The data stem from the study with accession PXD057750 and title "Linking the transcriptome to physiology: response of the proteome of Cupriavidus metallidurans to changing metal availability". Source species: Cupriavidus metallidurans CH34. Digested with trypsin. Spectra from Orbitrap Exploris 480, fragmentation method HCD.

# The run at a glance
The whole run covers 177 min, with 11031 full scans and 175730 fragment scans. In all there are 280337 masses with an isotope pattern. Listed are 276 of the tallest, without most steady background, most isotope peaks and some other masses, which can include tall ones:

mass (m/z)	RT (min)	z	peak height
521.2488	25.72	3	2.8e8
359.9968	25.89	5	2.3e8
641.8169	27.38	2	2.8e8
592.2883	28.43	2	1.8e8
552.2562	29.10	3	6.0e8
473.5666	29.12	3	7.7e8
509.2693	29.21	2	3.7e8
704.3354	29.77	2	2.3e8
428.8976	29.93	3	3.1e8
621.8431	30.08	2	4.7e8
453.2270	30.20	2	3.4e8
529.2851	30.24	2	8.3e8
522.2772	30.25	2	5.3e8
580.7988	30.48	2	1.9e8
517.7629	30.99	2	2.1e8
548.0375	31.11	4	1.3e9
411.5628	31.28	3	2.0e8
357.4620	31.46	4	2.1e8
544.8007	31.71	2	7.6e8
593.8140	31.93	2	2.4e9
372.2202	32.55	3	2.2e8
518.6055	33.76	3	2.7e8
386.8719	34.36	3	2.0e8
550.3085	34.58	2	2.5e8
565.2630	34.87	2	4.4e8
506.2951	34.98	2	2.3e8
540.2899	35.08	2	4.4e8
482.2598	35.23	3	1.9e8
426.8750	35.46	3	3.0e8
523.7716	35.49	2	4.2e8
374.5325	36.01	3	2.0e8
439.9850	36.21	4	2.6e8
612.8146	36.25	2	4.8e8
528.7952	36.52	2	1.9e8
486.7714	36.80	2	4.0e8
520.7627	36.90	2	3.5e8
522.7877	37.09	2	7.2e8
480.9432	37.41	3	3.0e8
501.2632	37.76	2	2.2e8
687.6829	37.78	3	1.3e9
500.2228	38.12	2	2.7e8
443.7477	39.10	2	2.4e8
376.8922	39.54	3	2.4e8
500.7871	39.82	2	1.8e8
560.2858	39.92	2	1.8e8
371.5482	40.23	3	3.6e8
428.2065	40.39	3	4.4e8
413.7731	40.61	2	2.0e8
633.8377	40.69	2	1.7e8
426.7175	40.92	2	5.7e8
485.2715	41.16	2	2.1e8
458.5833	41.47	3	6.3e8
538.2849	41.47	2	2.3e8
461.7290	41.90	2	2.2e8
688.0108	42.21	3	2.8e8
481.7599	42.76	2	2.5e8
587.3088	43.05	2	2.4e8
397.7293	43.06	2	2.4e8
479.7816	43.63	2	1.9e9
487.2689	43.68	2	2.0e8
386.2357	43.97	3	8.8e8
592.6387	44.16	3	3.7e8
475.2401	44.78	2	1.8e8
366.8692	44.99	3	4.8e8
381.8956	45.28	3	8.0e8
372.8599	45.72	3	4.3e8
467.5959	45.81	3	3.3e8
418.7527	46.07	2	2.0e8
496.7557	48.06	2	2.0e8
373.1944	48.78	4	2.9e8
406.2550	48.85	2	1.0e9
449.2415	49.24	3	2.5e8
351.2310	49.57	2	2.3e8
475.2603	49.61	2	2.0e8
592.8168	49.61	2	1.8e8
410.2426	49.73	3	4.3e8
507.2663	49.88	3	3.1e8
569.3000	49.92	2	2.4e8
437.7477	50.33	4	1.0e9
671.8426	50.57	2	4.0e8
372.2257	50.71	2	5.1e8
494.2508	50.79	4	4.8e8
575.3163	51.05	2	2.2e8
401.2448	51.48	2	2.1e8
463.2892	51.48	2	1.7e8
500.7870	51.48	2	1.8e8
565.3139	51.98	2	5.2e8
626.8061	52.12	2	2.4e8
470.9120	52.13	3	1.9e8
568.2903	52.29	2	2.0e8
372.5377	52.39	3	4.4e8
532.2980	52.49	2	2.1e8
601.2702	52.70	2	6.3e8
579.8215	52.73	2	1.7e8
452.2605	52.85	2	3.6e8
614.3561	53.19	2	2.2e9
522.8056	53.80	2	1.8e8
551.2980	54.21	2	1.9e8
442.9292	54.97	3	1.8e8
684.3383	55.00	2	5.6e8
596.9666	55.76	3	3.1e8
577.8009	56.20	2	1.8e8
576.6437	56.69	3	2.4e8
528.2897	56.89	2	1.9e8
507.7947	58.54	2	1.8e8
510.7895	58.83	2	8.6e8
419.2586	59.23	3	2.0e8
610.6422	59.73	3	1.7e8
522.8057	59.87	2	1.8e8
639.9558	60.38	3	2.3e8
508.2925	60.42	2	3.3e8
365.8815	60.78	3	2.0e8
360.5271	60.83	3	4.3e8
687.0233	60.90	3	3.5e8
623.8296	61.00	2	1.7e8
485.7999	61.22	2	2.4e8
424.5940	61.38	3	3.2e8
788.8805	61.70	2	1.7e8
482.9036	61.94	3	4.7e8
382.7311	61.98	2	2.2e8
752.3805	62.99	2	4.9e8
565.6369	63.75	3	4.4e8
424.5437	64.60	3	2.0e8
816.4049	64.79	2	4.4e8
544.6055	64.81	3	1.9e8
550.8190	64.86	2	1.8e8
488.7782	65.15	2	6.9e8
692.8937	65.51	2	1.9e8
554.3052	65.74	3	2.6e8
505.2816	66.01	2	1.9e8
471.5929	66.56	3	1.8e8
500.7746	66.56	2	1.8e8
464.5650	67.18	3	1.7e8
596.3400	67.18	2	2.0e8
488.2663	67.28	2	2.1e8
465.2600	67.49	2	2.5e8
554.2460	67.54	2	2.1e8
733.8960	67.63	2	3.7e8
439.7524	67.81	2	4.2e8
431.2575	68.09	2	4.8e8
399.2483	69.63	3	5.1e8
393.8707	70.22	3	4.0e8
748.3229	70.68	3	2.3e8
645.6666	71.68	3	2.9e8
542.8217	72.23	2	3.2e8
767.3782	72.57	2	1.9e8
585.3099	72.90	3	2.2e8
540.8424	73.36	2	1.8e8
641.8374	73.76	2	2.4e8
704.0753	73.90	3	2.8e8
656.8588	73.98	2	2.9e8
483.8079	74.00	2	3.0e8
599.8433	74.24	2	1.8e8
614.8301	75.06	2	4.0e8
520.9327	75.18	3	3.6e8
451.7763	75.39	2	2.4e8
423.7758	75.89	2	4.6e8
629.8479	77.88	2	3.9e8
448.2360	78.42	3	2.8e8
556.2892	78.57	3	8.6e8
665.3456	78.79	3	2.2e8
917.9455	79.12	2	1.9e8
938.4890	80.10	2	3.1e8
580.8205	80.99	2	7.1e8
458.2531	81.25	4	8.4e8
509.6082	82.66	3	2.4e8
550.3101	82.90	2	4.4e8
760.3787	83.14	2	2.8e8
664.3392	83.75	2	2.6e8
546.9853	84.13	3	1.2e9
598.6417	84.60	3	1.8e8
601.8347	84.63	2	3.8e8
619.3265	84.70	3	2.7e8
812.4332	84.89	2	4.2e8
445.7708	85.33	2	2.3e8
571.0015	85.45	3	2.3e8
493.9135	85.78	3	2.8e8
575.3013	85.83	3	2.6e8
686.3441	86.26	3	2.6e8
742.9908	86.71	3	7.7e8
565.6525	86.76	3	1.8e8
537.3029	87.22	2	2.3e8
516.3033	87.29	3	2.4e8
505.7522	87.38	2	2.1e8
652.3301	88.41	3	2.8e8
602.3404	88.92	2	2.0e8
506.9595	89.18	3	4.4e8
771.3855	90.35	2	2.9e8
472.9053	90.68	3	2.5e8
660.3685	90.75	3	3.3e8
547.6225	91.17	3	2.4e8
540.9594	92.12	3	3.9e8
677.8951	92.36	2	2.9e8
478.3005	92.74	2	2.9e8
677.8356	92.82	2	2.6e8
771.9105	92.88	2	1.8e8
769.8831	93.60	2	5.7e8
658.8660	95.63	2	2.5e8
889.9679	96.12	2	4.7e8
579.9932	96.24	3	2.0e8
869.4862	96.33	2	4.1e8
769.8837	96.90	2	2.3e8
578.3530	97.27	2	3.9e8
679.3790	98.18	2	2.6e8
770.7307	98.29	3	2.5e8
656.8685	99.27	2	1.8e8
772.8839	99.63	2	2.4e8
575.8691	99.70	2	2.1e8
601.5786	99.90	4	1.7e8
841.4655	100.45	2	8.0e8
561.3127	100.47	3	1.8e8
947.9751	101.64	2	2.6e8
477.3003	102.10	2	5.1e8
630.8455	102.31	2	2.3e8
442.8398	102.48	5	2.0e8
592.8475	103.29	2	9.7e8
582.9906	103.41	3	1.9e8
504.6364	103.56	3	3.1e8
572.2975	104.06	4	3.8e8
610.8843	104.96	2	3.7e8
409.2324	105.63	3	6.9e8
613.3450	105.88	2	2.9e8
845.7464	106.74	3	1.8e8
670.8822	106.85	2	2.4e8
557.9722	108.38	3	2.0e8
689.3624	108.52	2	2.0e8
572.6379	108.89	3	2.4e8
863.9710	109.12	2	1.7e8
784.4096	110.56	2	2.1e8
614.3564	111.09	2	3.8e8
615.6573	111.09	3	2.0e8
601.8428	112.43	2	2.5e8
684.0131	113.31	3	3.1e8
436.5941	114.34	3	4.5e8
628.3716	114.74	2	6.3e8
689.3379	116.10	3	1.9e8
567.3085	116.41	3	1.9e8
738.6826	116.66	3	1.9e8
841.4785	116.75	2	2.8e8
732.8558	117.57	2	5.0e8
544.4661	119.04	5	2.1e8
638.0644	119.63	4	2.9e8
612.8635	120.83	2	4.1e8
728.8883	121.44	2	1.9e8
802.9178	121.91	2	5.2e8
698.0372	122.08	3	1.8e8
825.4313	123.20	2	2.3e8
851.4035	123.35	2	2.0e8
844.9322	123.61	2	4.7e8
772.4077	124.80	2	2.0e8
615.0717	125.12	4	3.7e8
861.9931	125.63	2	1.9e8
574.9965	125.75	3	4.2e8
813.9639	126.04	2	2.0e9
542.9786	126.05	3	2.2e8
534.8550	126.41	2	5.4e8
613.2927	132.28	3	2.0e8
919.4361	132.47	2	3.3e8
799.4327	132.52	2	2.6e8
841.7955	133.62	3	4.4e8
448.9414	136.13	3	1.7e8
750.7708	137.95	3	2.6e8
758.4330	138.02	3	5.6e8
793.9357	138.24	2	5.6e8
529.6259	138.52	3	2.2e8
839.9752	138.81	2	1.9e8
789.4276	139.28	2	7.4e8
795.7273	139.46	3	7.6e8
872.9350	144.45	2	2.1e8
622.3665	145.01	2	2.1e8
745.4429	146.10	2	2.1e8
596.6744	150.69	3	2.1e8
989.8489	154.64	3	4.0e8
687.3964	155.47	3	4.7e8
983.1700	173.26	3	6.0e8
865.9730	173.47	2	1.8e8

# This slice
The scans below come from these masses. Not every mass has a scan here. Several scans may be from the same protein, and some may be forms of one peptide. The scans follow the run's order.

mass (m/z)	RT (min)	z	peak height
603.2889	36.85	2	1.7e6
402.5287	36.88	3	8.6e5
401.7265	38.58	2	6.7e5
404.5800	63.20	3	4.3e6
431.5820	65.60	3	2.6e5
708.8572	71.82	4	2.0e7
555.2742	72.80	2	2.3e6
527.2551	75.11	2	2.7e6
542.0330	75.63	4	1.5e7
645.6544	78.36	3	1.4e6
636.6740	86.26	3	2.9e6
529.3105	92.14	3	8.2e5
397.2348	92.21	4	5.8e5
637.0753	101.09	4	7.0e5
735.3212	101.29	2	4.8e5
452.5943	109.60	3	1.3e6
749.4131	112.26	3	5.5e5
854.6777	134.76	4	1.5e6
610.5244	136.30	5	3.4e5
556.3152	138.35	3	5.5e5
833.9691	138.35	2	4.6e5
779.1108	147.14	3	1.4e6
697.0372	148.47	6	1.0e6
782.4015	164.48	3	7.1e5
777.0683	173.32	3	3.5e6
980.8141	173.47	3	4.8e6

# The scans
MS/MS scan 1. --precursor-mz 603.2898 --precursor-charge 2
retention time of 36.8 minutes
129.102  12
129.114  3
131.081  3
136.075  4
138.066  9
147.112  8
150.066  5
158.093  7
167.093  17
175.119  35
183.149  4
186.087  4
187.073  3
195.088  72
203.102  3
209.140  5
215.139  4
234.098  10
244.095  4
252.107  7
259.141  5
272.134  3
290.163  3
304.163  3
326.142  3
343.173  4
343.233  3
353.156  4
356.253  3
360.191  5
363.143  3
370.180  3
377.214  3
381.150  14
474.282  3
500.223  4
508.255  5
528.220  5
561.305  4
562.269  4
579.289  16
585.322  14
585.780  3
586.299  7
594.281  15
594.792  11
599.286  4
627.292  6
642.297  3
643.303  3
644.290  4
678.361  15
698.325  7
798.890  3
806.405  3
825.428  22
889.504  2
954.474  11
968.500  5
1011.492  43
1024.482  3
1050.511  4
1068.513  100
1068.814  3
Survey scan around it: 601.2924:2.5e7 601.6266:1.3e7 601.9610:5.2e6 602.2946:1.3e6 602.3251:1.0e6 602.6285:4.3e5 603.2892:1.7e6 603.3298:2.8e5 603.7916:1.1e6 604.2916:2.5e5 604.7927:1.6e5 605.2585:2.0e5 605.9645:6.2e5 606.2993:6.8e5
Call: HGGEFVAMTTR
Certainty: 0.99
From: 2-oxo-carboxylic acid reductase (Glyoxalate reductase) (2-ketoaldonate reductase) (gyaR, Q1LCJ3)
Assignments:
y(1) +R: 175.119
y(3) +TT: 377.214
y(4) +M: 508.255
y(5) +A: 579.289
y(6) +V: 678.361
y(7) +F: 825.428
y(8) +E: 954.474
y(9) +G: 1011.492
y(10) +G: 1068.513
b(2) +HG: 195.088
b(3) +G: 252.107
b(4) +E: 381.150
b(5) +F: 528.220
b(6) +V: 627.292
b(7) +A: 698.325
y(1)-17: 158.093
y(2)-17: 259.141
y(3)-17: 360.191
y(5)-17: 562.269
y(10)-18: 1050.511
b(3)-18: 234.098
b(4)-18: 363.143
a(2): 167.093
a(4): 353.156
a(5): 500.223
parent-18^2+: 594.281
internal-GE: 187.073
internal-TT: 203.102
internal-GGE: 244.095
immonium R: 129.114

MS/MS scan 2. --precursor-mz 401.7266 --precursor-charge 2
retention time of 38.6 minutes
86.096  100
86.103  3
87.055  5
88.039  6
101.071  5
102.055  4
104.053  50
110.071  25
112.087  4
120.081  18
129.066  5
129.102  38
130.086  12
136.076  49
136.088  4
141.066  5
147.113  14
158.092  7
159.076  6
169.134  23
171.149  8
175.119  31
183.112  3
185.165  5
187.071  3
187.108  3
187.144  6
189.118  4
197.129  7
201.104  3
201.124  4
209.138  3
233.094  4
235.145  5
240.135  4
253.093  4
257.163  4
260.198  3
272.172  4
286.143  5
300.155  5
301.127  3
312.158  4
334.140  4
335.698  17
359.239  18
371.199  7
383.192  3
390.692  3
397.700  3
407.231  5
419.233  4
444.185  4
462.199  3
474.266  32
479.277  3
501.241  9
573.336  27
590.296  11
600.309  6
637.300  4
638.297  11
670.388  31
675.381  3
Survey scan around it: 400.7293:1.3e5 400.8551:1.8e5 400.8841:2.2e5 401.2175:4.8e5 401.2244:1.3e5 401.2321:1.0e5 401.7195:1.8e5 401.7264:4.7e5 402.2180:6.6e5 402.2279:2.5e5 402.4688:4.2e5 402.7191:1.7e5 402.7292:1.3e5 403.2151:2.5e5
Call: no peptide assigned

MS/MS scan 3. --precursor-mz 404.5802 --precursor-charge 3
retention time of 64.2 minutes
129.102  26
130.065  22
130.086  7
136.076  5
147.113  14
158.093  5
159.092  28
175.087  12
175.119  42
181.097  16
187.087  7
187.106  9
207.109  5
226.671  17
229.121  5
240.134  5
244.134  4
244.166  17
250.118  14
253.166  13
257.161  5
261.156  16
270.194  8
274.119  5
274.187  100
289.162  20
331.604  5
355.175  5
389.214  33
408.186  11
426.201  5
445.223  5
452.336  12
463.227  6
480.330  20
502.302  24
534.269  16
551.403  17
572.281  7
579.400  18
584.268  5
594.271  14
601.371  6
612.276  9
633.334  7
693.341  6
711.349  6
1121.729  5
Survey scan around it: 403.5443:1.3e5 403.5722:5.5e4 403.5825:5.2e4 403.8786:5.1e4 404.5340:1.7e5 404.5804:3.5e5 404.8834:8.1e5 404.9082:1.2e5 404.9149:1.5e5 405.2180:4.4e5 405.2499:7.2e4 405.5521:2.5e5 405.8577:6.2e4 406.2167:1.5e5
Call: no peptide assigned

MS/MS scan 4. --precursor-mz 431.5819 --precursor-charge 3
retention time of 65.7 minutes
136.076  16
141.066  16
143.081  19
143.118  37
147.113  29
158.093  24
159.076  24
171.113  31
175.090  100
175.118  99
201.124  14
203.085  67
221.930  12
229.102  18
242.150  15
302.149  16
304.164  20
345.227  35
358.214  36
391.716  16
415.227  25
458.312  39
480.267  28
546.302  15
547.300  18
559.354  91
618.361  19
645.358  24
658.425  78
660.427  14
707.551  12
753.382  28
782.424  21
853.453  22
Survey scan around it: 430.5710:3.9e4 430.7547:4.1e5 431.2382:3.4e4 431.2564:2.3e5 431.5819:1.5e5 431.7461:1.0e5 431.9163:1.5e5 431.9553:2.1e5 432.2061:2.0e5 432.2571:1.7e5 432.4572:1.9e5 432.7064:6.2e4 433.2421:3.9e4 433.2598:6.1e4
Call: VAGLVAHVIEER
Certainty: 0.90
From: citrate synthase (unknown stereospecificity) (Rmet_4946, Q1LDG8)
Assignments:
y(1) +R: 175.118
y(2) +E: 304.164
y(5) +VIE: 645.358
y(6) +H: 782.424
y(6)^2+: 391.716
y(7) +A: 853.453
b(2) +VA: 171.113
y(1)-17: 158.093
a(2): 143.118
internal-AGL: 242.150

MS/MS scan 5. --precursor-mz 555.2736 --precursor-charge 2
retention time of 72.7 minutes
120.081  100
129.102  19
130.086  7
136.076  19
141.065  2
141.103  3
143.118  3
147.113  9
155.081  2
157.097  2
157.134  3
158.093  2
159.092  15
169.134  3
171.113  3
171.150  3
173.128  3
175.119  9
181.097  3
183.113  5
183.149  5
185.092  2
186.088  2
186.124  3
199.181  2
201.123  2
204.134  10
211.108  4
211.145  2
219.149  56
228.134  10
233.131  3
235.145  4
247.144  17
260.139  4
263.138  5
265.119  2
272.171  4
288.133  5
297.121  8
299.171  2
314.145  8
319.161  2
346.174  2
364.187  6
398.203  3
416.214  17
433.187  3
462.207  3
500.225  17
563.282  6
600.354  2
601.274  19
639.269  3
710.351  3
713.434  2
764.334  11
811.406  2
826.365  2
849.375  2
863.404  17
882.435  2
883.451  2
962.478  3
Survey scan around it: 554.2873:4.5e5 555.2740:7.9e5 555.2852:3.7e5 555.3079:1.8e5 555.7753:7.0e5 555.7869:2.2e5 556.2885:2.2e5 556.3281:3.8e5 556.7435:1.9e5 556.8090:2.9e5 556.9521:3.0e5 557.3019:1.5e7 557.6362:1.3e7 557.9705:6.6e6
Call: none found
Some peaks fit a peptide that may have been co-isolated: LNATFFPDGK, 2+, precursor 555.28. Ions: y(1) 147.113, y(2) 204.134, b(2) 228.134, b(3) 299.171, y(3) 319.161, y(4) 416.214, y(5) 563.282, y(6) 710.351, y(8) 882.435

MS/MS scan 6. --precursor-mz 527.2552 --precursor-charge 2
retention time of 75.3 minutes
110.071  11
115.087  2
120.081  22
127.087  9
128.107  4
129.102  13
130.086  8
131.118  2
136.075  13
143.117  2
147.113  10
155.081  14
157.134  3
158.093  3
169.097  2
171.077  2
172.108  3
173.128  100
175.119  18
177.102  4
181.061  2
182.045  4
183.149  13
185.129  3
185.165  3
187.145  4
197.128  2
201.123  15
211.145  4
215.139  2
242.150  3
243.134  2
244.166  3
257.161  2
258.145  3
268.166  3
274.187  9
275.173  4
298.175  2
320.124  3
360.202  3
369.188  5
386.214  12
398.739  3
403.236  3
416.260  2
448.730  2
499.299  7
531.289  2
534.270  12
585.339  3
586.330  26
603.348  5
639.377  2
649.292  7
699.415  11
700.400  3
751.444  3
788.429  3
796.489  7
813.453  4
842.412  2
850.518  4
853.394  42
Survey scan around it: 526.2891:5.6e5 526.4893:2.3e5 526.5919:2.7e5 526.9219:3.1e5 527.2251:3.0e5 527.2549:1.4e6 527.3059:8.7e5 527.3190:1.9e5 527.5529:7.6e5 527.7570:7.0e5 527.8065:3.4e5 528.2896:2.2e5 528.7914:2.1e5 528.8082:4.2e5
Call: SIGFDMEVR
Certainty: 0.99
From: 2-oxo-carboxylic acid reductase (Glyoxalate reductase) (2-ketoaldonate reductase) (gyaR, Q1LCJ3)
Assignments:
y(1) +R: 175.119
y(2) +V: 274.187
y(4) +ME: 534.270
y(5) +D: 649.292
y(7) +GF: 853.394
b(2) +SI: 201.123
b(3) +G: 258.145
y(1)-17: 158.093
y(2)-17: 257.161
a(2): 173.128
internal-GFD: 320.124
immonium F: 120.081

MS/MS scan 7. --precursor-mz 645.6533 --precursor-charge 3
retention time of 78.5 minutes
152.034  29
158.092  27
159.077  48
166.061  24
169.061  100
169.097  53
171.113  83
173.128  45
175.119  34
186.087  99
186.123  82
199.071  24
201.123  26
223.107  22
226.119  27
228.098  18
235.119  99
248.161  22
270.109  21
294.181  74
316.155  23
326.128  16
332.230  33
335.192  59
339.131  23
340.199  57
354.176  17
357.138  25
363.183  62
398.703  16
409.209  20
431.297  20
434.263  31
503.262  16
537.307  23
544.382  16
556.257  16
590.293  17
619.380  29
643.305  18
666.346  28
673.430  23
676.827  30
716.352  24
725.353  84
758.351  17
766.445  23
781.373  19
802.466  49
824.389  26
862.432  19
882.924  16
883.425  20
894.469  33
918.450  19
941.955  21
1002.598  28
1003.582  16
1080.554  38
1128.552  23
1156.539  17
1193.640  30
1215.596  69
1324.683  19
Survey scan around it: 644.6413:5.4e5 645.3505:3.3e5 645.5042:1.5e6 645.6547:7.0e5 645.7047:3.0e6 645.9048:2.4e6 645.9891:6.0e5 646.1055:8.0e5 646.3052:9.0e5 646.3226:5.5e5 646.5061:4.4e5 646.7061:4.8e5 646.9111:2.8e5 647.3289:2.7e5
Call: unidentified

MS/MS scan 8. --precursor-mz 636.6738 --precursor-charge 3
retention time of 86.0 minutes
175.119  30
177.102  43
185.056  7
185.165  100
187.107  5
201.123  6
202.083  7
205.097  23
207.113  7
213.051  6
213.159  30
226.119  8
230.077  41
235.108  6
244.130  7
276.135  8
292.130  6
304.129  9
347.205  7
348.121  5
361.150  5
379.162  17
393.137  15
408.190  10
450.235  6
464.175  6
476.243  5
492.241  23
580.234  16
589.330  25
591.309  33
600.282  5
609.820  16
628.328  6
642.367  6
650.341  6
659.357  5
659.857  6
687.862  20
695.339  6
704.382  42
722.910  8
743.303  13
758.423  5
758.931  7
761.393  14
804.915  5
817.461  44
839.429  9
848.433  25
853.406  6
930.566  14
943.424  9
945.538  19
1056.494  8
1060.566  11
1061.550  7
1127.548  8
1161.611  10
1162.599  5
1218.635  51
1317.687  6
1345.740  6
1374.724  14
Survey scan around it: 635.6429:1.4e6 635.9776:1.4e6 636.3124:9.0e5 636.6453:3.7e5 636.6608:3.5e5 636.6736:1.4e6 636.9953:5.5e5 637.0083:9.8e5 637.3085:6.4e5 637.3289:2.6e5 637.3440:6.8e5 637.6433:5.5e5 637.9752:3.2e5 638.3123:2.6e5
Call: VISSFGVGTDKLDLETAR
Certainty: 0.99
From: 2-oxo-carboxylic acid reductase (Glyoxalate reductase) (2-ketoaldonate reductase) (gyaR, Q1LCJ3)
Assignments:
y(1) +R: 175.119
y(3) +TA: 347.205
y(4) +E: 476.243
y(5) +L: 589.330
y(8) +KLD: 945.538
y(9) +D: 1060.566
y(10) +T: 1161.611
y(11) +G: 1218.635
y(11)^2+: 609.820
y(12) +V: 1317.687
y(12)^2+: 659.357
y(13) +G: 1374.724
y(13)^2+: 687.862
y(14)^2+ +F: 761.393
y(15)^2+ +S: 804.915
y(16)^2+ +S: 848.433
b(2) +VI: 213.159
b(6): 591.309
y(12)-18^2+: 650.341
y(16)-18^2+: 839.429
a(2): 185.165
internal-FG-28: 177.102
internal-IS: 201.123
internal-FG: 205.097
internal-SF-28: 207.113
internal-SF: 235.108
internal-DK: 244.130
internal-SFG: 292.130
internal-SSFG: 379.162
y(12)^2+ iso1: 659.857
Further peaks fit a co-eluting peptide: DNYAVGDDKLLIVTTDR, 3+, precursor 636.66. Ions: b(2) 230.077, b(4) 464.175, y(4) 492.241, y(8) 930.566, y(12) 1345.740

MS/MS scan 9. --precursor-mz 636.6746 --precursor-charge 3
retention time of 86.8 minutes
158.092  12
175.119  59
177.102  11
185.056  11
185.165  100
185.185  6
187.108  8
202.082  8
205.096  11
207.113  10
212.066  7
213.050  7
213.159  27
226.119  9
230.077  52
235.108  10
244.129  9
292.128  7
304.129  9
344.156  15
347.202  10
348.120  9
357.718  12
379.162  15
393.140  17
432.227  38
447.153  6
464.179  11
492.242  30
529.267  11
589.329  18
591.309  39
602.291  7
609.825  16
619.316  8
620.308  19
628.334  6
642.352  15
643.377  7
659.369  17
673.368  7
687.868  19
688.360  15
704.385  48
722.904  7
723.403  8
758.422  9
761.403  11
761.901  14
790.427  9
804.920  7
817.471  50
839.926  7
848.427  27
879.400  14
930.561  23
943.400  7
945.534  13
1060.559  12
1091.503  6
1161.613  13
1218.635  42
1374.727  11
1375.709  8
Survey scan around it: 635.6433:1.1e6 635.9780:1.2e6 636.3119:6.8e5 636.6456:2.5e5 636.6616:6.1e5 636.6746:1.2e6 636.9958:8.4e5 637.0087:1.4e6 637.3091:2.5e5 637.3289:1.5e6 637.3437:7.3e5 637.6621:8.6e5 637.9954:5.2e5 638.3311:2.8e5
The same precursor as scan 8. Recurring here: that scan's y(10), y(11), y(11)^2+, y(13), y(13)^2+, y(14)^2+, y(15)^2+ and y(16)^2+.
Call: VISSFGVGTDKLDLETAR
Certainty: 0.99
From: 2-oxo-carboxylic acid reductase (Glyoxalate reductase) (2-ketoaldonate reductase) (gyaR, Q1LCJ3)
Assignments:
y(1) +R: 175.119
y(3) +TA: 347.202
y(5) +LE: 589.329
y(8) +KLD: 945.534
y(9) +D: 1060.559
y(10) +T: 1161.613
y(11) +G: 1218.635
y(11)^2+: 609.825
y(13) +GV: 1374.727
y(13)^2+: 687.868
y(14)^2+ +F: 761.403
y(15)^2+ +S: 804.920
y(16)^2+ +S: 848.427
b(2) +VI: 213.159
b(6): 591.309
y(1)-17: 158.092
y(16)-17^2+: 839.926
a(2): 185.165
internal-FG-28: 177.102
internal-FG: 205.096
internal-SF-28: 207.113
internal-SF: 235.108
internal-DK: 244.129
internal-SFG: 292.128
internal-SSFG: 379.162
y(14)^2+ iso1: 761.901
Further peaks fit a co-eluting peptide: DNYAVGDDKLLIVTTDR, 3+, precursor 636.66. Ions: b(2) 230.077, b(3) 393.140, b(4) 464.179, y(4) 492.242, y(8) 930.561, b(10) 1091.503

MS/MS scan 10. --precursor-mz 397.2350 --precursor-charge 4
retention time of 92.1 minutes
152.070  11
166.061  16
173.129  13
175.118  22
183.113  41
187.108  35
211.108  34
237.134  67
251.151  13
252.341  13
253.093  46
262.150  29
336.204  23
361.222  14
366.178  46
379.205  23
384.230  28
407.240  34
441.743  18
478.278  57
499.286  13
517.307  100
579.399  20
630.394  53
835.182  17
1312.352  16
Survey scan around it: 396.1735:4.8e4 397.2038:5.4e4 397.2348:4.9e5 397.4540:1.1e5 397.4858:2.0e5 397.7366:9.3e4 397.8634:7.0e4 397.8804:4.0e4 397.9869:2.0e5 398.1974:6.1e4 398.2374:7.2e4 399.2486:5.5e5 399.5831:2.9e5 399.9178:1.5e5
Call: VHVAAILDHLGVVSR
Certainty: 0.99
From: Two component transcriptional regulator, LuxR family (Rmet_4854, Q1LDR0)
Assignments:
y(1) +R: 175.118
y(2) +S: 262.150
y(3) +V: 361.222
y(5) +GV: 517.307
y(6) +L: 630.394
y(7)^2+ +H: 384.230
y(8)^2+ +D: 441.743
b(2) +VH: 237.134
b(3) +V: 336.204
b(4) +A: 407.240
b(5) +A: 478.278
internal-VS: 187.108
internal-HL: 251.151
internal-DH: 253.093
internal-LDH: 366.178
internal-HVAA: 379.205

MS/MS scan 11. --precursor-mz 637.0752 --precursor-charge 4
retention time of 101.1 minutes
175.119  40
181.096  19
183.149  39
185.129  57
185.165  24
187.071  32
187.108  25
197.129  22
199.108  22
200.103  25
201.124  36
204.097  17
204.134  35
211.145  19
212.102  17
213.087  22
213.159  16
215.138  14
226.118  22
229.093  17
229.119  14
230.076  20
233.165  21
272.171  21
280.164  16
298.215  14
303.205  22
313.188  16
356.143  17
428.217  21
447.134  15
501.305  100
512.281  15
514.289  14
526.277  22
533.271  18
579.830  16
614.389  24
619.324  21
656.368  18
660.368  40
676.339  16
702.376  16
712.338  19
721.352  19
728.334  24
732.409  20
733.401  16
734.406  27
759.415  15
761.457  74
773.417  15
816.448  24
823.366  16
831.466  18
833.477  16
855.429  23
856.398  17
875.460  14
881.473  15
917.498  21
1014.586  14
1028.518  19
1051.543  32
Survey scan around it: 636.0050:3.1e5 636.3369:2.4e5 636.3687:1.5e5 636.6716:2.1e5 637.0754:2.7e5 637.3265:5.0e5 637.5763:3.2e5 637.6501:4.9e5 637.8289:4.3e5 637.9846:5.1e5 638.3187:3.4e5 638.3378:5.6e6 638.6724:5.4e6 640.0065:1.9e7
Call: unassigned

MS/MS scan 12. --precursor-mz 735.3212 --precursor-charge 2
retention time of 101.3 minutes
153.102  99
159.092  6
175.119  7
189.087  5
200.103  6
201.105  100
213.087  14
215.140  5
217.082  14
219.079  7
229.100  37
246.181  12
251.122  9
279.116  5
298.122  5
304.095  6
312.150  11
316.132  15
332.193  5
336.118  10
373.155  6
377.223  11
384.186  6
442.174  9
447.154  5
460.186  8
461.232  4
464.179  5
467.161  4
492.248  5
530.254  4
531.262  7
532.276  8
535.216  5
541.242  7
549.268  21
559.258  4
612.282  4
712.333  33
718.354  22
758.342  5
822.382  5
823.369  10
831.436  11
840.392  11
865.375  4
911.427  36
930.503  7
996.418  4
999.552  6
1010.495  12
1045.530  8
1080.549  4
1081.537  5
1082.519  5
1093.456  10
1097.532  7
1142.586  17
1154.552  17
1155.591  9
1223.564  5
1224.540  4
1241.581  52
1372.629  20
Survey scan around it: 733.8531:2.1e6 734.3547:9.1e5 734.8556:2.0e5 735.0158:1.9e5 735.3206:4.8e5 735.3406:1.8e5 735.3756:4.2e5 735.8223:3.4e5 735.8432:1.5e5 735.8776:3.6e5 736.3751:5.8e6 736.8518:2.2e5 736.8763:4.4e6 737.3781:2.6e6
Call: no reliable match

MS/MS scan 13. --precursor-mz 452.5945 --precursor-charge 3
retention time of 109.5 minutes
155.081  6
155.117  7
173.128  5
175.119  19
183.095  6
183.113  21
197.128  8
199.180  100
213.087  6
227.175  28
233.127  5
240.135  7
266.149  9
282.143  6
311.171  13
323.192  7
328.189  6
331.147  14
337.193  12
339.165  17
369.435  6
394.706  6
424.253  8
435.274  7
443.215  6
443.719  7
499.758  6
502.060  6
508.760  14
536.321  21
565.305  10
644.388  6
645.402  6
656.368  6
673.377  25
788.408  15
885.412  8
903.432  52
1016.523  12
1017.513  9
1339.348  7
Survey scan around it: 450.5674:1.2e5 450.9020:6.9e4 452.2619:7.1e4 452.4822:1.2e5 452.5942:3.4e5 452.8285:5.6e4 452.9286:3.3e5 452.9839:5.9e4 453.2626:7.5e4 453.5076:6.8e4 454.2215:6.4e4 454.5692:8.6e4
Call: LLLIDDHTLFR
Certainty: 0.90
Alternatives: ILLIDDHTLFR (prob. 0.10)
I/L variants: identical fragment masses.
From: Two component transcriptional regulator, LuxR family (Rmet_4854, Q1LDR0)
Assignments (first sequence):
y(1) +R: 175.119
y(3) +LF: 435.274
y(4) +T: 536.321
y(5) +H: 673.377
y(5)^2+: 337.193
y(6) +D: 788.408
y(6)^2+: 394.706
y(7) +D: 903.432
y(8) +I: 1016.523
y(8)^2+: 508.760
y(9)^2+ +L: 565.305
b(2) +LL: 227.175
y(5)-18^2+: 328.189
y(7)-18: 885.412
y(7)-18^2+: 443.215
y(8)-18^2+: 499.758
a(2): 199.180
y(7)-18^2+ iso1: 443.719

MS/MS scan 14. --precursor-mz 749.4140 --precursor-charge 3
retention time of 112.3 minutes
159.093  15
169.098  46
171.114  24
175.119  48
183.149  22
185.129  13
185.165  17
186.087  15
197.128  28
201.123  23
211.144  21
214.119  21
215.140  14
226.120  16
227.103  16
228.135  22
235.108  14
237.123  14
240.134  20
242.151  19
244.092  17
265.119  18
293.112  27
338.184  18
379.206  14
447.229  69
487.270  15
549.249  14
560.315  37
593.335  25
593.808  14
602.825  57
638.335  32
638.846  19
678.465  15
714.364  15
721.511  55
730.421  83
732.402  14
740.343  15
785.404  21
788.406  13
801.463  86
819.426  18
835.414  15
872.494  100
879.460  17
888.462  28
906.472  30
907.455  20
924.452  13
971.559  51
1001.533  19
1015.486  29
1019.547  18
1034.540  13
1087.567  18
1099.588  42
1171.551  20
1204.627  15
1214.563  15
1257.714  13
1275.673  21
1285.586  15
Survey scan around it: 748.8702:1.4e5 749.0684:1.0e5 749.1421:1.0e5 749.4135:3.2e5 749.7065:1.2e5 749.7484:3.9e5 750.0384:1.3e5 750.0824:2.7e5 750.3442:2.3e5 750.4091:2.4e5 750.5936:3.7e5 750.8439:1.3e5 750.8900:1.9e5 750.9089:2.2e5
Call: LTLHGAPESLQGAVAAGILGAGSR
Certainty: 0.99
From: citrate synthase (unknown stereospecificity) (Rmet_4946, Q1LDG8)
Assignments:
y(1) +R: 175.119
y(5): 447.229
y(6) +L: 560.315
y(8) +GI: 730.421
y(9) +A: 801.463
y(10) +A: 872.494
y(11) +V: 971.559
b(2) +LT: 215.140
b(6): 593.335
b(8) +PE: 819.426
b(9) +S: 906.472
b(10) +L: 1019.547
b(12) +QG: 1204.627
b(12)^2+: 602.825
b(13) +A: 1275.673
b(13)^2+: 638.335
b(2)-18: 197.128
b(9)-18: 888.462
b(10)-18: 1001.533
b(12)-18^2+: 593.808
internal-AP: 169.098
internal-AV: 171.114
internal-QG: 186.087
internal-SL: 201.123
internal-GAP: 226.120
internal-PE: 227.103
internal-GAV: 228.135
internal-LQ: 242.151
internal-LHGA: 379.206

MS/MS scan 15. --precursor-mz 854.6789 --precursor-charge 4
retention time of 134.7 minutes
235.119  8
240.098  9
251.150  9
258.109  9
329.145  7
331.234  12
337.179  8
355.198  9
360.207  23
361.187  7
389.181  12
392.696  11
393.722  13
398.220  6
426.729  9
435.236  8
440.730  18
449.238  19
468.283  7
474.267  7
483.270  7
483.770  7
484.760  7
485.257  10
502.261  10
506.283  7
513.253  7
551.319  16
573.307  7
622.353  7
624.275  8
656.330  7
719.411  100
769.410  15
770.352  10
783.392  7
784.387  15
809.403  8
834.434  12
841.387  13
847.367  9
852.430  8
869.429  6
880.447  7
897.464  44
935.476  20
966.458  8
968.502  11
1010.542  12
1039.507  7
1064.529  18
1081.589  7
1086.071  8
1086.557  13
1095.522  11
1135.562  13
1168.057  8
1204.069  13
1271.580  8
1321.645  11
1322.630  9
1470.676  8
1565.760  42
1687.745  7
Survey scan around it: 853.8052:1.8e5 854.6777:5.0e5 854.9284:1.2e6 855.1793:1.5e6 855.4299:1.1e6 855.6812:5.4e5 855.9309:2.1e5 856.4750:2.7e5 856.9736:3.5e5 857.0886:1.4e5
Call: LPEKTEAQLAEQFDIHPFWAETDPAGYLAK
Certainty: 0.99
From: 2-oxo-carboxylic acid reductase (Glyoxalate reductase) (2-ketoaldonate reductase) (gyaR, Q1LCJ3)
Assignments:
y(3) +LAK: 331.234
y(5) +GY: 551.319
y(6) +A: 622.353
y(7) +P: 719.411
y(7)^2+: 360.207
y(8) +D: 834.434
y(9) +T: 935.476
y(10) +E: 1064.529
y(11) +A: 1135.562
y(12) +W: 1321.645
y(14) +PF: 1565.760
y(14)^2+: 783.392
y(18)^2+: 1039.507
y(20)^2+ +EQ: 1168.057
b(4): 468.283
b(7) +TEA: 769.410
b(8) +Q: 897.464
b(8)^2+: 449.238
b(9) +L: 1010.542
b(10) +A: 1081.589
b(8)-17: 880.447
b(8)-17^2+: 440.730
internal-HP: 235.119
internal-EQ-18: 240.098
internal-IH: 251.150
internal-EQ: 258.109
internal-EAQ: 329.145
internal-PEK: 355.198
internal-PAGY: 389.181
internal-PAGYLA: 573.307

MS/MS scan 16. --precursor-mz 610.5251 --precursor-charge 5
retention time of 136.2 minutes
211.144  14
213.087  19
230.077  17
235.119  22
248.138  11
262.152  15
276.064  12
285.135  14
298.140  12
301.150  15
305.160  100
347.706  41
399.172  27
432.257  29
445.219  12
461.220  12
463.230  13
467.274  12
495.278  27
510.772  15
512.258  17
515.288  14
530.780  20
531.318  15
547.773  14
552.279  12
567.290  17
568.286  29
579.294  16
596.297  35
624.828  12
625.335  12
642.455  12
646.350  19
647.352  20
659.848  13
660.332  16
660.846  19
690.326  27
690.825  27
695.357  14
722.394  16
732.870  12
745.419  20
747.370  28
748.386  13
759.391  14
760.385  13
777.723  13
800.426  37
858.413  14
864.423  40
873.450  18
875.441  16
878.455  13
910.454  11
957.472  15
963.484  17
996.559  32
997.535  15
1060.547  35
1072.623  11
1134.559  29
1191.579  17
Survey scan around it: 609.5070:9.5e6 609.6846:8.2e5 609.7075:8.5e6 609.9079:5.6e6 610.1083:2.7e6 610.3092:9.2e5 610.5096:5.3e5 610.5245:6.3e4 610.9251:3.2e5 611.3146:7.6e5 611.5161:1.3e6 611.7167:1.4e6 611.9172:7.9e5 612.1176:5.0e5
Call: EPHVPEALFALDNVVLLPHVASGTHETR
Certainty: 0.90
From: 2-oxo-carboxylic acid reductase (Glyoxalate reductase) (2-ketoaldonate reductase) (gyaR, Q1LCJ3)
Assignments:
y(8): 858.413
y(9) +V: 957.472
y(10)^2+ +H: 547.773
y(11) +P: 1191.579
y(11)^2+: 596.297
b(4): 463.230
b(8): 873.450
b(12)^2+: 660.332
b(4)-18: 445.219
Further peaks fit a co-eluting peptide: PIFHNLPDWLAHLETAHPVGIDM(ox)GLSR, 5+, precursor 611.32. Ions: b(2) 211.144, y(2) 262.152, y(4) 432.257, y(5) 579.294, b(6) 722.394, y(8) 864.423, y(10) 1060.547

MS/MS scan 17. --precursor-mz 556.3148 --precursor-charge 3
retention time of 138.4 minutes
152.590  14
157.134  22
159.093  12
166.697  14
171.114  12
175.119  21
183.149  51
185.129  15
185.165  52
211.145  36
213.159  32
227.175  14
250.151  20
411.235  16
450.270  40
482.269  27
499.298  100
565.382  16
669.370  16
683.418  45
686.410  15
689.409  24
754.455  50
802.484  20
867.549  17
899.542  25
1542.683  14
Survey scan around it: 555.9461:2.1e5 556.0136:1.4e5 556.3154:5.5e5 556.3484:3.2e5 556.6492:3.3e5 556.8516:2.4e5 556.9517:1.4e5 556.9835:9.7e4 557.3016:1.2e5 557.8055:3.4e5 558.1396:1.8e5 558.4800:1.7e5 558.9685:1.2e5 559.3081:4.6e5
Call: AAIGVDAAMLAALPNLR
Certainty: 0.90
From: 2-oxo-carboxylic acid reductase (Glyoxalate reductase) (2-ketoaldonate reductase) (gyaR, Q1LCJ3)
Assignments:
y(1) +R: 175.119
y(4) +PNL: 499.298
y(4)^2+: 250.151
y(6) +AL: 683.418
y(7) +A: 754.455
y(4)-17: 482.269

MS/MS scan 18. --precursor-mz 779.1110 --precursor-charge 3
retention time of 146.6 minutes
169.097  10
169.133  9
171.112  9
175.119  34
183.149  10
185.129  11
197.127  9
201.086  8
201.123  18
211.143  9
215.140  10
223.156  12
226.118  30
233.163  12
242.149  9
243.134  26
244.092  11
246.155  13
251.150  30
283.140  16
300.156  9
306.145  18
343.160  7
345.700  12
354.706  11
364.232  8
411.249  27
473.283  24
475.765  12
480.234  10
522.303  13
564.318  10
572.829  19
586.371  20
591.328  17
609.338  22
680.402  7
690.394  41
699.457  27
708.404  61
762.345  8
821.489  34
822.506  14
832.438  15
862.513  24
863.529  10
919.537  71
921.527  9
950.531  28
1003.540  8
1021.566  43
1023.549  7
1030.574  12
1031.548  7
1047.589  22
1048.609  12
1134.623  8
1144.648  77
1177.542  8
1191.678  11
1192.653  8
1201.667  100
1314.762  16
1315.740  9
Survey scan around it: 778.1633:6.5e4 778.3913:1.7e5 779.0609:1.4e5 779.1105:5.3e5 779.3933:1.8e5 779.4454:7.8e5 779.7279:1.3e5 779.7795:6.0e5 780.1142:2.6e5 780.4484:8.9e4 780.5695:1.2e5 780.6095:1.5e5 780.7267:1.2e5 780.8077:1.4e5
Call: HLISASVLEALGPQGYLINIAR
Certainty: 0.99
From: 2-oxo-carboxylic acid reductase (Glyoxalate reductase) (2-ketoaldonate reductase) (gyaR, Q1LCJ3)
Assignments:
y(1) +R: 175.119
y(2) +A: 246.155
y(4) +NI: 473.283
y(5) +I: 586.371
y(6) +L: 699.457
y(7) +Y: 862.513
y(8) +G: 919.537
y(9) +Q: 1047.589
y(10) +P: 1144.648
y(10)^2+: 572.829
y(11) +G: 1201.667
y(12) +L: 1314.762
b(2) +HL: 251.150
b(3) +I: 364.232
b(5) +SA: 522.303
b(6) +S: 609.338
b(7) +V: 708.404
b(7)^2+: 354.706
b(8) +L: 821.489
b(8)^2+: 411.249
b(9) +E: 950.531
b(9)^2+: 475.765
b(10) +A: 1021.566
b(12) +LG: 1191.678
y(9)-17: 1030.574
y(10)-17^2+: 564.318
b(6)-18: 591.328
b(7)-18: 690.394
b(7)-18^2+: 345.700
a(2): 223.156
internal-LG: 171.112
internal-AL: 185.129
internal-EA: 201.086
internal-IS: 201.123
internal-LE-28: 215.140
internal-PQ: 226.118
internal-ALG: 242.149
internal-LE: 243.134
internal-GPQ: 283.140

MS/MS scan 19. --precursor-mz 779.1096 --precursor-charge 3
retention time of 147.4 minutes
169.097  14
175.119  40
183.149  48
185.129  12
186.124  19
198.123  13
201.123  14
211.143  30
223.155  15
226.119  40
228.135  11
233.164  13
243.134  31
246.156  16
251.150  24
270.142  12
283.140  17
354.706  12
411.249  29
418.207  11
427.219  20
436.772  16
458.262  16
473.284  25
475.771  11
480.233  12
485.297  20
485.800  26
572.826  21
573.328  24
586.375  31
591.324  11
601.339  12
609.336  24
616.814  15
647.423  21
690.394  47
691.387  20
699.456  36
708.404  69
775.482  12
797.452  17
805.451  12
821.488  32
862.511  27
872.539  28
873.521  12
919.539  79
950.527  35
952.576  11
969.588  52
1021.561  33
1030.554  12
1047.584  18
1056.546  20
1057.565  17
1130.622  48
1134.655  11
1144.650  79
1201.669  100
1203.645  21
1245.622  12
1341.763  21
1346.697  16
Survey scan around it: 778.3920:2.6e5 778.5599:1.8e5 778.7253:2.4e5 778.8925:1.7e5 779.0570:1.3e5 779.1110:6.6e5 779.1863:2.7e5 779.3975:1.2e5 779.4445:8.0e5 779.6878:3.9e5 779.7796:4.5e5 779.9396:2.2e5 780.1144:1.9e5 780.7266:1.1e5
The same precursor as scan 18. Recurring here: scan 18's y(5), y(6), y(7), y(8), y(9), y(10), y(10)^2+ and y(11).
Call: HLISASVLEALGPQGYLINIAR
Certainty: 0.99
From: 2-oxo-carboxylic acid reductase (Glyoxalate reductase) (2-ketoaldonate reductase) (gyaR, Q1LCJ3)
Assignments:
y(1) +R: 175.119
y(2) +A: 246.156
y(4) +NI: 473.284
y(5) +I: 586.375
y(6) +L: 699.456
y(7) +Y: 862.511
y(8) +G: 919.539
y(9) +Q: 1047.584
y(10) +P: 1144.650
y(10)^2+: 572.826
y(11) +G: 1201.669
y(11)^2+: 601.339
b(2) +HL: 251.150
b(6): 609.336
b(7) +V: 708.404
b(7)^2+: 354.706
b(8) +L: 821.488
b(8)^2+: 411.249
b(9) +E: 950.527
b(9)^2+: 475.771
b(10) +A: 1021.561
b(11) +L: 1134.655
y(9)-17: 1030.554
y(15)-18^2+: 805.451
b(6)-18: 591.324
b(7)-18: 690.394
a(2): 223.155
internal-AL: 185.129
internal-PQ-28: 198.123
internal-IS: 201.123
internal-PQ: 226.119
internal-IN: 228.135
internal-LE: 243.134
internal-GPQ: 283.140
y(10)^2+ iso1: 573.328

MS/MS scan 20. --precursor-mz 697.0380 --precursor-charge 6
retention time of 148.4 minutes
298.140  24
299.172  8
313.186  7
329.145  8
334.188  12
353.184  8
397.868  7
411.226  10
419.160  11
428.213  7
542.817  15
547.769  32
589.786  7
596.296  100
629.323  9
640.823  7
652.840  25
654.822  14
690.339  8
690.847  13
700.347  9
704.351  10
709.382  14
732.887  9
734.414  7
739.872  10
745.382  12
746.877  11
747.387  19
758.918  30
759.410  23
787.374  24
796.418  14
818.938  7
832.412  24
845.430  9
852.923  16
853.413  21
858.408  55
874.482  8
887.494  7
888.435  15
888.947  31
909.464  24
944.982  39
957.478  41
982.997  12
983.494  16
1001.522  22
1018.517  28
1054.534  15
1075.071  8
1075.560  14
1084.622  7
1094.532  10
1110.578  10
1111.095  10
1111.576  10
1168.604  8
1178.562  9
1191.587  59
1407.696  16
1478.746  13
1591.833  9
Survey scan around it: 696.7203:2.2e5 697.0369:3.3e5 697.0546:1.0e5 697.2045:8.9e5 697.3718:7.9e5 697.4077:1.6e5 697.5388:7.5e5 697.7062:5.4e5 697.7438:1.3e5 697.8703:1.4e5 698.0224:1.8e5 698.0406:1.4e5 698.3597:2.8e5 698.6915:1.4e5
Relative to scan 16, this peptide measures about 1128.60 Da heavier. Shared peaks include that scan's y(8), y(9), y(10)^2+, y(11) and y(11)^2+. Moved by the same mass: scan 16's b(4) to 1591.833 (b(15) here).
Call: IAGAGLDVFEREPHVPEALFALDNVVLLPHVASGTHETR
Certainty: 0.90
From: 2-oxo-carboxylic acid reductase (Glyoxalate reductase) (2-ketoaldonate reductase) (gyaR, Q1LCJ3)
Assignments:
y(6): 700.347
y(7) +S: 787.374
y(8) +A: 858.408
y(9) +V: 957.478
y(10) +H: 1094.532
y(10)^2+: 547.769
y(11) +P: 1191.587
y(11)^2+: 596.296
y(11)^3+: 397.868
y(12)^2+ +L: 652.840
y(13)^2+ +L: 709.382
y(14)^2+ +V: 758.918
b(4): 313.186
b(14)^2+: 746.877
b(15) +V: 1591.833
b(15)^2+: 796.418
b(17)^2+ +PE: 909.464
b(18)^2+ +A: 944.982
b(19)^2+ +L: 1001.522
b(20)^2+ +F: 1075.071
b(21)^2+ +A: 1110.578
b(11)-18: 1111.576
internal-PEA: 298.140
internal-GAGL: 299.172
internal-DNV: 329.145
internal-PHV: 334.188
internal-PEAL: 411.226
internal-DNVV: 428.213

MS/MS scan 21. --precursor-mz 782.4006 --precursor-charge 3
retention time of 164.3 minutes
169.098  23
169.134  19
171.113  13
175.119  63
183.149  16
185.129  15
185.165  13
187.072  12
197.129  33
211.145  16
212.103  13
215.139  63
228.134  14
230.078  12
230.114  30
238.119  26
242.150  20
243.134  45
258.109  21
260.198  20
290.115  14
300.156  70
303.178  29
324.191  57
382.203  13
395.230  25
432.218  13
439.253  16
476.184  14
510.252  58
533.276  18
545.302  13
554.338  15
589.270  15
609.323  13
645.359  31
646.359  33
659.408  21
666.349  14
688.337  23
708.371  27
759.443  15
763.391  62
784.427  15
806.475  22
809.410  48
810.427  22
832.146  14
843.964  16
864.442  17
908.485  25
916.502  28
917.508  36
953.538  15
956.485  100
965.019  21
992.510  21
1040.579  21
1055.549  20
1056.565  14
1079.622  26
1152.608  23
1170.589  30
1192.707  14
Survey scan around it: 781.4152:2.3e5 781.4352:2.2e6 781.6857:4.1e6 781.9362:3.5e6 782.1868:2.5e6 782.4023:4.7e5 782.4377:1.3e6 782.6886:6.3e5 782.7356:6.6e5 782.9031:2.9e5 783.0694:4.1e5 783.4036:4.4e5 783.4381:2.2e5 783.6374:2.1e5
Call: AAM(ox)ADLVFDNLQSFFATGAVLK
Certainty: 0.90
From: 2-oxo-carboxylic acid reductase (Glyoxalate reductase) (2-ketoaldonate reductase) (gyaR, Q1LCJ3)
Assignments:
y(2) +LK: 260.198
y(7): 659.408
y(8) +F: 806.475
y(9) +F: 953.538
y(10) +S: 1040.579
b(3) +AAM(ox): 290.115
b(5) +AD: 476.184
b(6) +L: 589.270
b(7) +V: 688.337
y(8)-17^2+: 395.230
Further peaks fit a co-eluting peptide: RQIGVPVLTDIHEIDEIKPVAAVVDVLQTPAFLC(cam)R, 5+, precursor 783.24. Ions: y(1) 175.119, b(5) 554.338, y(6) 763.391, y(7) 864.442, b(10) 1079.622, b(11) 1192.707

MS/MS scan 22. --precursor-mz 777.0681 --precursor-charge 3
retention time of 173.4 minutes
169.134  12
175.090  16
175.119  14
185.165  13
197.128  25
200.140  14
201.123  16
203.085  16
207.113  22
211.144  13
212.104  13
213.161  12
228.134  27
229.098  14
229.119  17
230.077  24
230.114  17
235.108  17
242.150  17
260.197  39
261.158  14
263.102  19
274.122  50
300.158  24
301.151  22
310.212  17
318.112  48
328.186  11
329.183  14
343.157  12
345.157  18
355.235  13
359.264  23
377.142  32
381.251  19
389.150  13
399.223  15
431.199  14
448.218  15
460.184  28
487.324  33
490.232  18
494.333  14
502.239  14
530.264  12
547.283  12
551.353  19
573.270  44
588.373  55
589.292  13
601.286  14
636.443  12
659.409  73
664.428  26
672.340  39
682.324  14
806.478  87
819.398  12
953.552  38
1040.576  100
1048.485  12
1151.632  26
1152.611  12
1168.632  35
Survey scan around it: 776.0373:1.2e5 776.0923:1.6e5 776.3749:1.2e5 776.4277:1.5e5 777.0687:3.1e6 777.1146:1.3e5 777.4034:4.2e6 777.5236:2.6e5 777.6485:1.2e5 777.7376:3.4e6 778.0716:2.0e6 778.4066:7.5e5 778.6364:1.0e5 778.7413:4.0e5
Compared with scan 21, this peptide measures about 16.00 Da lighter. The peaks in common include that scan's y(2), y(7), y(8), y(9) and y(10). Shifted by that mass: scan 21's b(3) to 274.122, b(5) to 460.184, b(6) to 573.270, b(7) to 672.340.
Call: AAMADLVFDNLQSFFATGAVLK
Certainty: 0.99
From: 2-oxo-carboxylic acid reductase (Glyoxalate reductase) (2-ketoaldonate reductase) (gyaR, Q1LCJ3)
Assignments:
y(2) +LK: 260.197
y(3) +V: 359.264
y(5) +GA: 487.324
y(6) +T: 588.373
y(7) +A: 659.409
y(8) +F: 806.478
y(9) +F: 953.552
y(10) +S: 1040.576
y(11) +Q: 1168.632
b(3) +AAM: 274.122
b(4) +A: 345.157
b(5) +D: 460.184
b(6) +L: 573.270
b(7) +V: 672.340
b(8) +F: 819.398
b(10) +DN: 1048.485
internal-AM-28: 175.090
internal-LV-28: 185.165
internal-NL-28: 200.140
internal-DL-28: 201.123
internal-AM: 203.085
internal-SF-28: 207.113
internal-ATG-18: 212.104
internal-LV: 213.161
internal-NL: 228.134
internal-DL: 229.119
internal-DN: 230.077
internal-ATG: 230.114
internal-SF: 235.108
internal-LQ: 242.150
internal-FD: 263.102
internal-ATGA: 301.151
internal-MAD: 318.112
internal-DLV: 328.186
internal-LQS: 329.183
internal-FDN: 377.142
internal-AMAD: 389.150
internal-ADLV: 399.223
internal-MADL: 431.199
internal-FDNL: 490.232

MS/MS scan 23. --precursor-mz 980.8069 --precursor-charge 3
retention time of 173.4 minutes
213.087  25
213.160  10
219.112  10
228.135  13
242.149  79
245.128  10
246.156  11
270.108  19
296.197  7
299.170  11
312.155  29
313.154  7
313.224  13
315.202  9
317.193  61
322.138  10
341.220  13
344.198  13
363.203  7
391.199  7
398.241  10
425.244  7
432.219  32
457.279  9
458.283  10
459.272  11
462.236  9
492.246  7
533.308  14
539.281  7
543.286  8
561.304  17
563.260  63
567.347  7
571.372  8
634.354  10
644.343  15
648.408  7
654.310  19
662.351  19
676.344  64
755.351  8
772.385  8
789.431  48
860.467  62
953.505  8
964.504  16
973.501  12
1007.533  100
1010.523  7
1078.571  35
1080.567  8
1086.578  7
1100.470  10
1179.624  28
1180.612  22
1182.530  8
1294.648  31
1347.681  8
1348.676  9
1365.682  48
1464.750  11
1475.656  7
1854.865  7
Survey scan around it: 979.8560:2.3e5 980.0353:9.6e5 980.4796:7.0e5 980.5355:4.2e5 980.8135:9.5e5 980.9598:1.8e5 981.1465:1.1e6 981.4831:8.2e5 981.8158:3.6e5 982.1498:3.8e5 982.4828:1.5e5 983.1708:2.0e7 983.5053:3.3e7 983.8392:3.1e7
Call: GIAVGYTPDVLN(deam)DC(cam)VADTAFALLMDAAR
Certainty: 0.90
From: 2-oxo-carboxylic acid reductase (Glyoxalate reductase) (2-ketoaldonate reductase) (gyaR, Q1LCJ3)
Assignments:
y(2) +AR: 246.156
y(3) +A: 317.193
y(4) +D: 432.219
y(5) +M: 563.260
y(6) +L: 676.344
y(7) +L: 789.431
y(8) +A: 860.467
y(9) +F: 1007.533
y(10) +A: 1078.571
y(11) +T: 1179.624
y(12) +D: 1294.648
y(13) +A: 1365.682
y(14) +V: 1464.750
b(3) +GIA: 242.149
b(4) +V: 341.220
b(5) +G: 398.241
b(6) +Y: 561.304
b(7) +T: 662.351
b(10) +PDV: 973.501
b(11) +L: 1086.578
y(13)-18: 1347.681
b(6)-18: 543.286
b(7)-18: 644.343
a(4): 313.224
a(6): 533.308
a(7): 634.354
internal-PD: 213.087
internal-VL: 213.160
internal-AF: 219.112
internal-AVG: 228.135
internal-PDV: 312.155
internal-GYT: 322.138
internal-AVGY: 391.199
y(13)-18 iso1: 1348.676

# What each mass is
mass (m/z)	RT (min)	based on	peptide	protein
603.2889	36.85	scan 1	HGGEFVAMTTR	gyaR
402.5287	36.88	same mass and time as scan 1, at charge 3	HGGEFVAMTTR	gyaR
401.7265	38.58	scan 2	not assigned	-
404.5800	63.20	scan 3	not assigned	-
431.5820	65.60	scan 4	VAGLVAHVIEER	citrate synthase (unknown stereospecificity) (Q1LDG8)
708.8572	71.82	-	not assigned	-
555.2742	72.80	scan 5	not assigned	-
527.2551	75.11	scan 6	SIGFDMEVR	gyaR
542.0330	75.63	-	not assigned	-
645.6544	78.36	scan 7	not assigned	-
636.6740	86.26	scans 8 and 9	VISSFGVGTDKLDLETAR	gyaR
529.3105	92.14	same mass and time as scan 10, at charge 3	VHVAAILDHLGVVSR	Two component transcriptional regulator, LuxR family (Q1LDR0)
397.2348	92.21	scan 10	VHVAAILDHLGVVSR	Two component transcriptional regulator, LuxR family (Q1LDR0)
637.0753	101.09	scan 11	not assigned	-
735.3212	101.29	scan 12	not assigned	-
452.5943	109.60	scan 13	LLLIDDHTLFR	Two component transcriptional regulator, LuxR family (Q1LDR0)
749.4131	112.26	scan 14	LTLHGAPESLQGAVAAGILGAGSR	citrate synthase (unknown stereospecificity) (Q1LDG8)
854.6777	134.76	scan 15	LPEKTEAQLAEQFDIHPFWAETDPAGYLAK	gyaR
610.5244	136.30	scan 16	EPHVPEALFALDNVVLLPHVASGTHETR	gyaR
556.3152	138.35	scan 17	AAIGVDAAMLAALPNLR	gyaR
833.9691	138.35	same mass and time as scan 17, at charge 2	AAIGVDAAMLAALPNLR	gyaR
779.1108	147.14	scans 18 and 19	HLISASVLEALGPQGYLINIAR	gyaR
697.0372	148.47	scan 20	IAGAGLDVFEREPHVPEALFALDNVVLLPHVASGTHETR	gyaR
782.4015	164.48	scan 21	AAM(ox)ADLVFDNLQSFFATGAVLK	gyaR
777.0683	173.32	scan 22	AAMADLVFDNLQSFFATGAVLK	gyaR
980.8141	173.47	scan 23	GIAVGYTPDVLN(deam)DC(cam)VADTAFALLMDAAR	gyaR

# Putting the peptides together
- Scans 1, 6, 8, 9, 15, 16, 17, 18, 19, 20, 21, 22 and 23: 10 peptides of 2-oxo-carboxylic acid reductase (Glyoxalate reductase) (2-ketoaldonate reductase) (gyaR, Q1LCJ3). These scans cover residues 11-86, 89-116, 162-170, 210-231 and 249-309 of its 312 residues.
- Scans 4 and 14: 2 peptides of citrate synthase (unknown stereospecificity) (Rmet_4946, Q1LDG8). These scans cover residues 73-96 and 223-234 of its 252 residues.
- Scans 10 and 13: 2 peptides of Two component transcriptional regulator, LuxR family (Rmet_4854, Q1LDR0). These scans cover residues 6-16 and 180-194 of its 211 residues.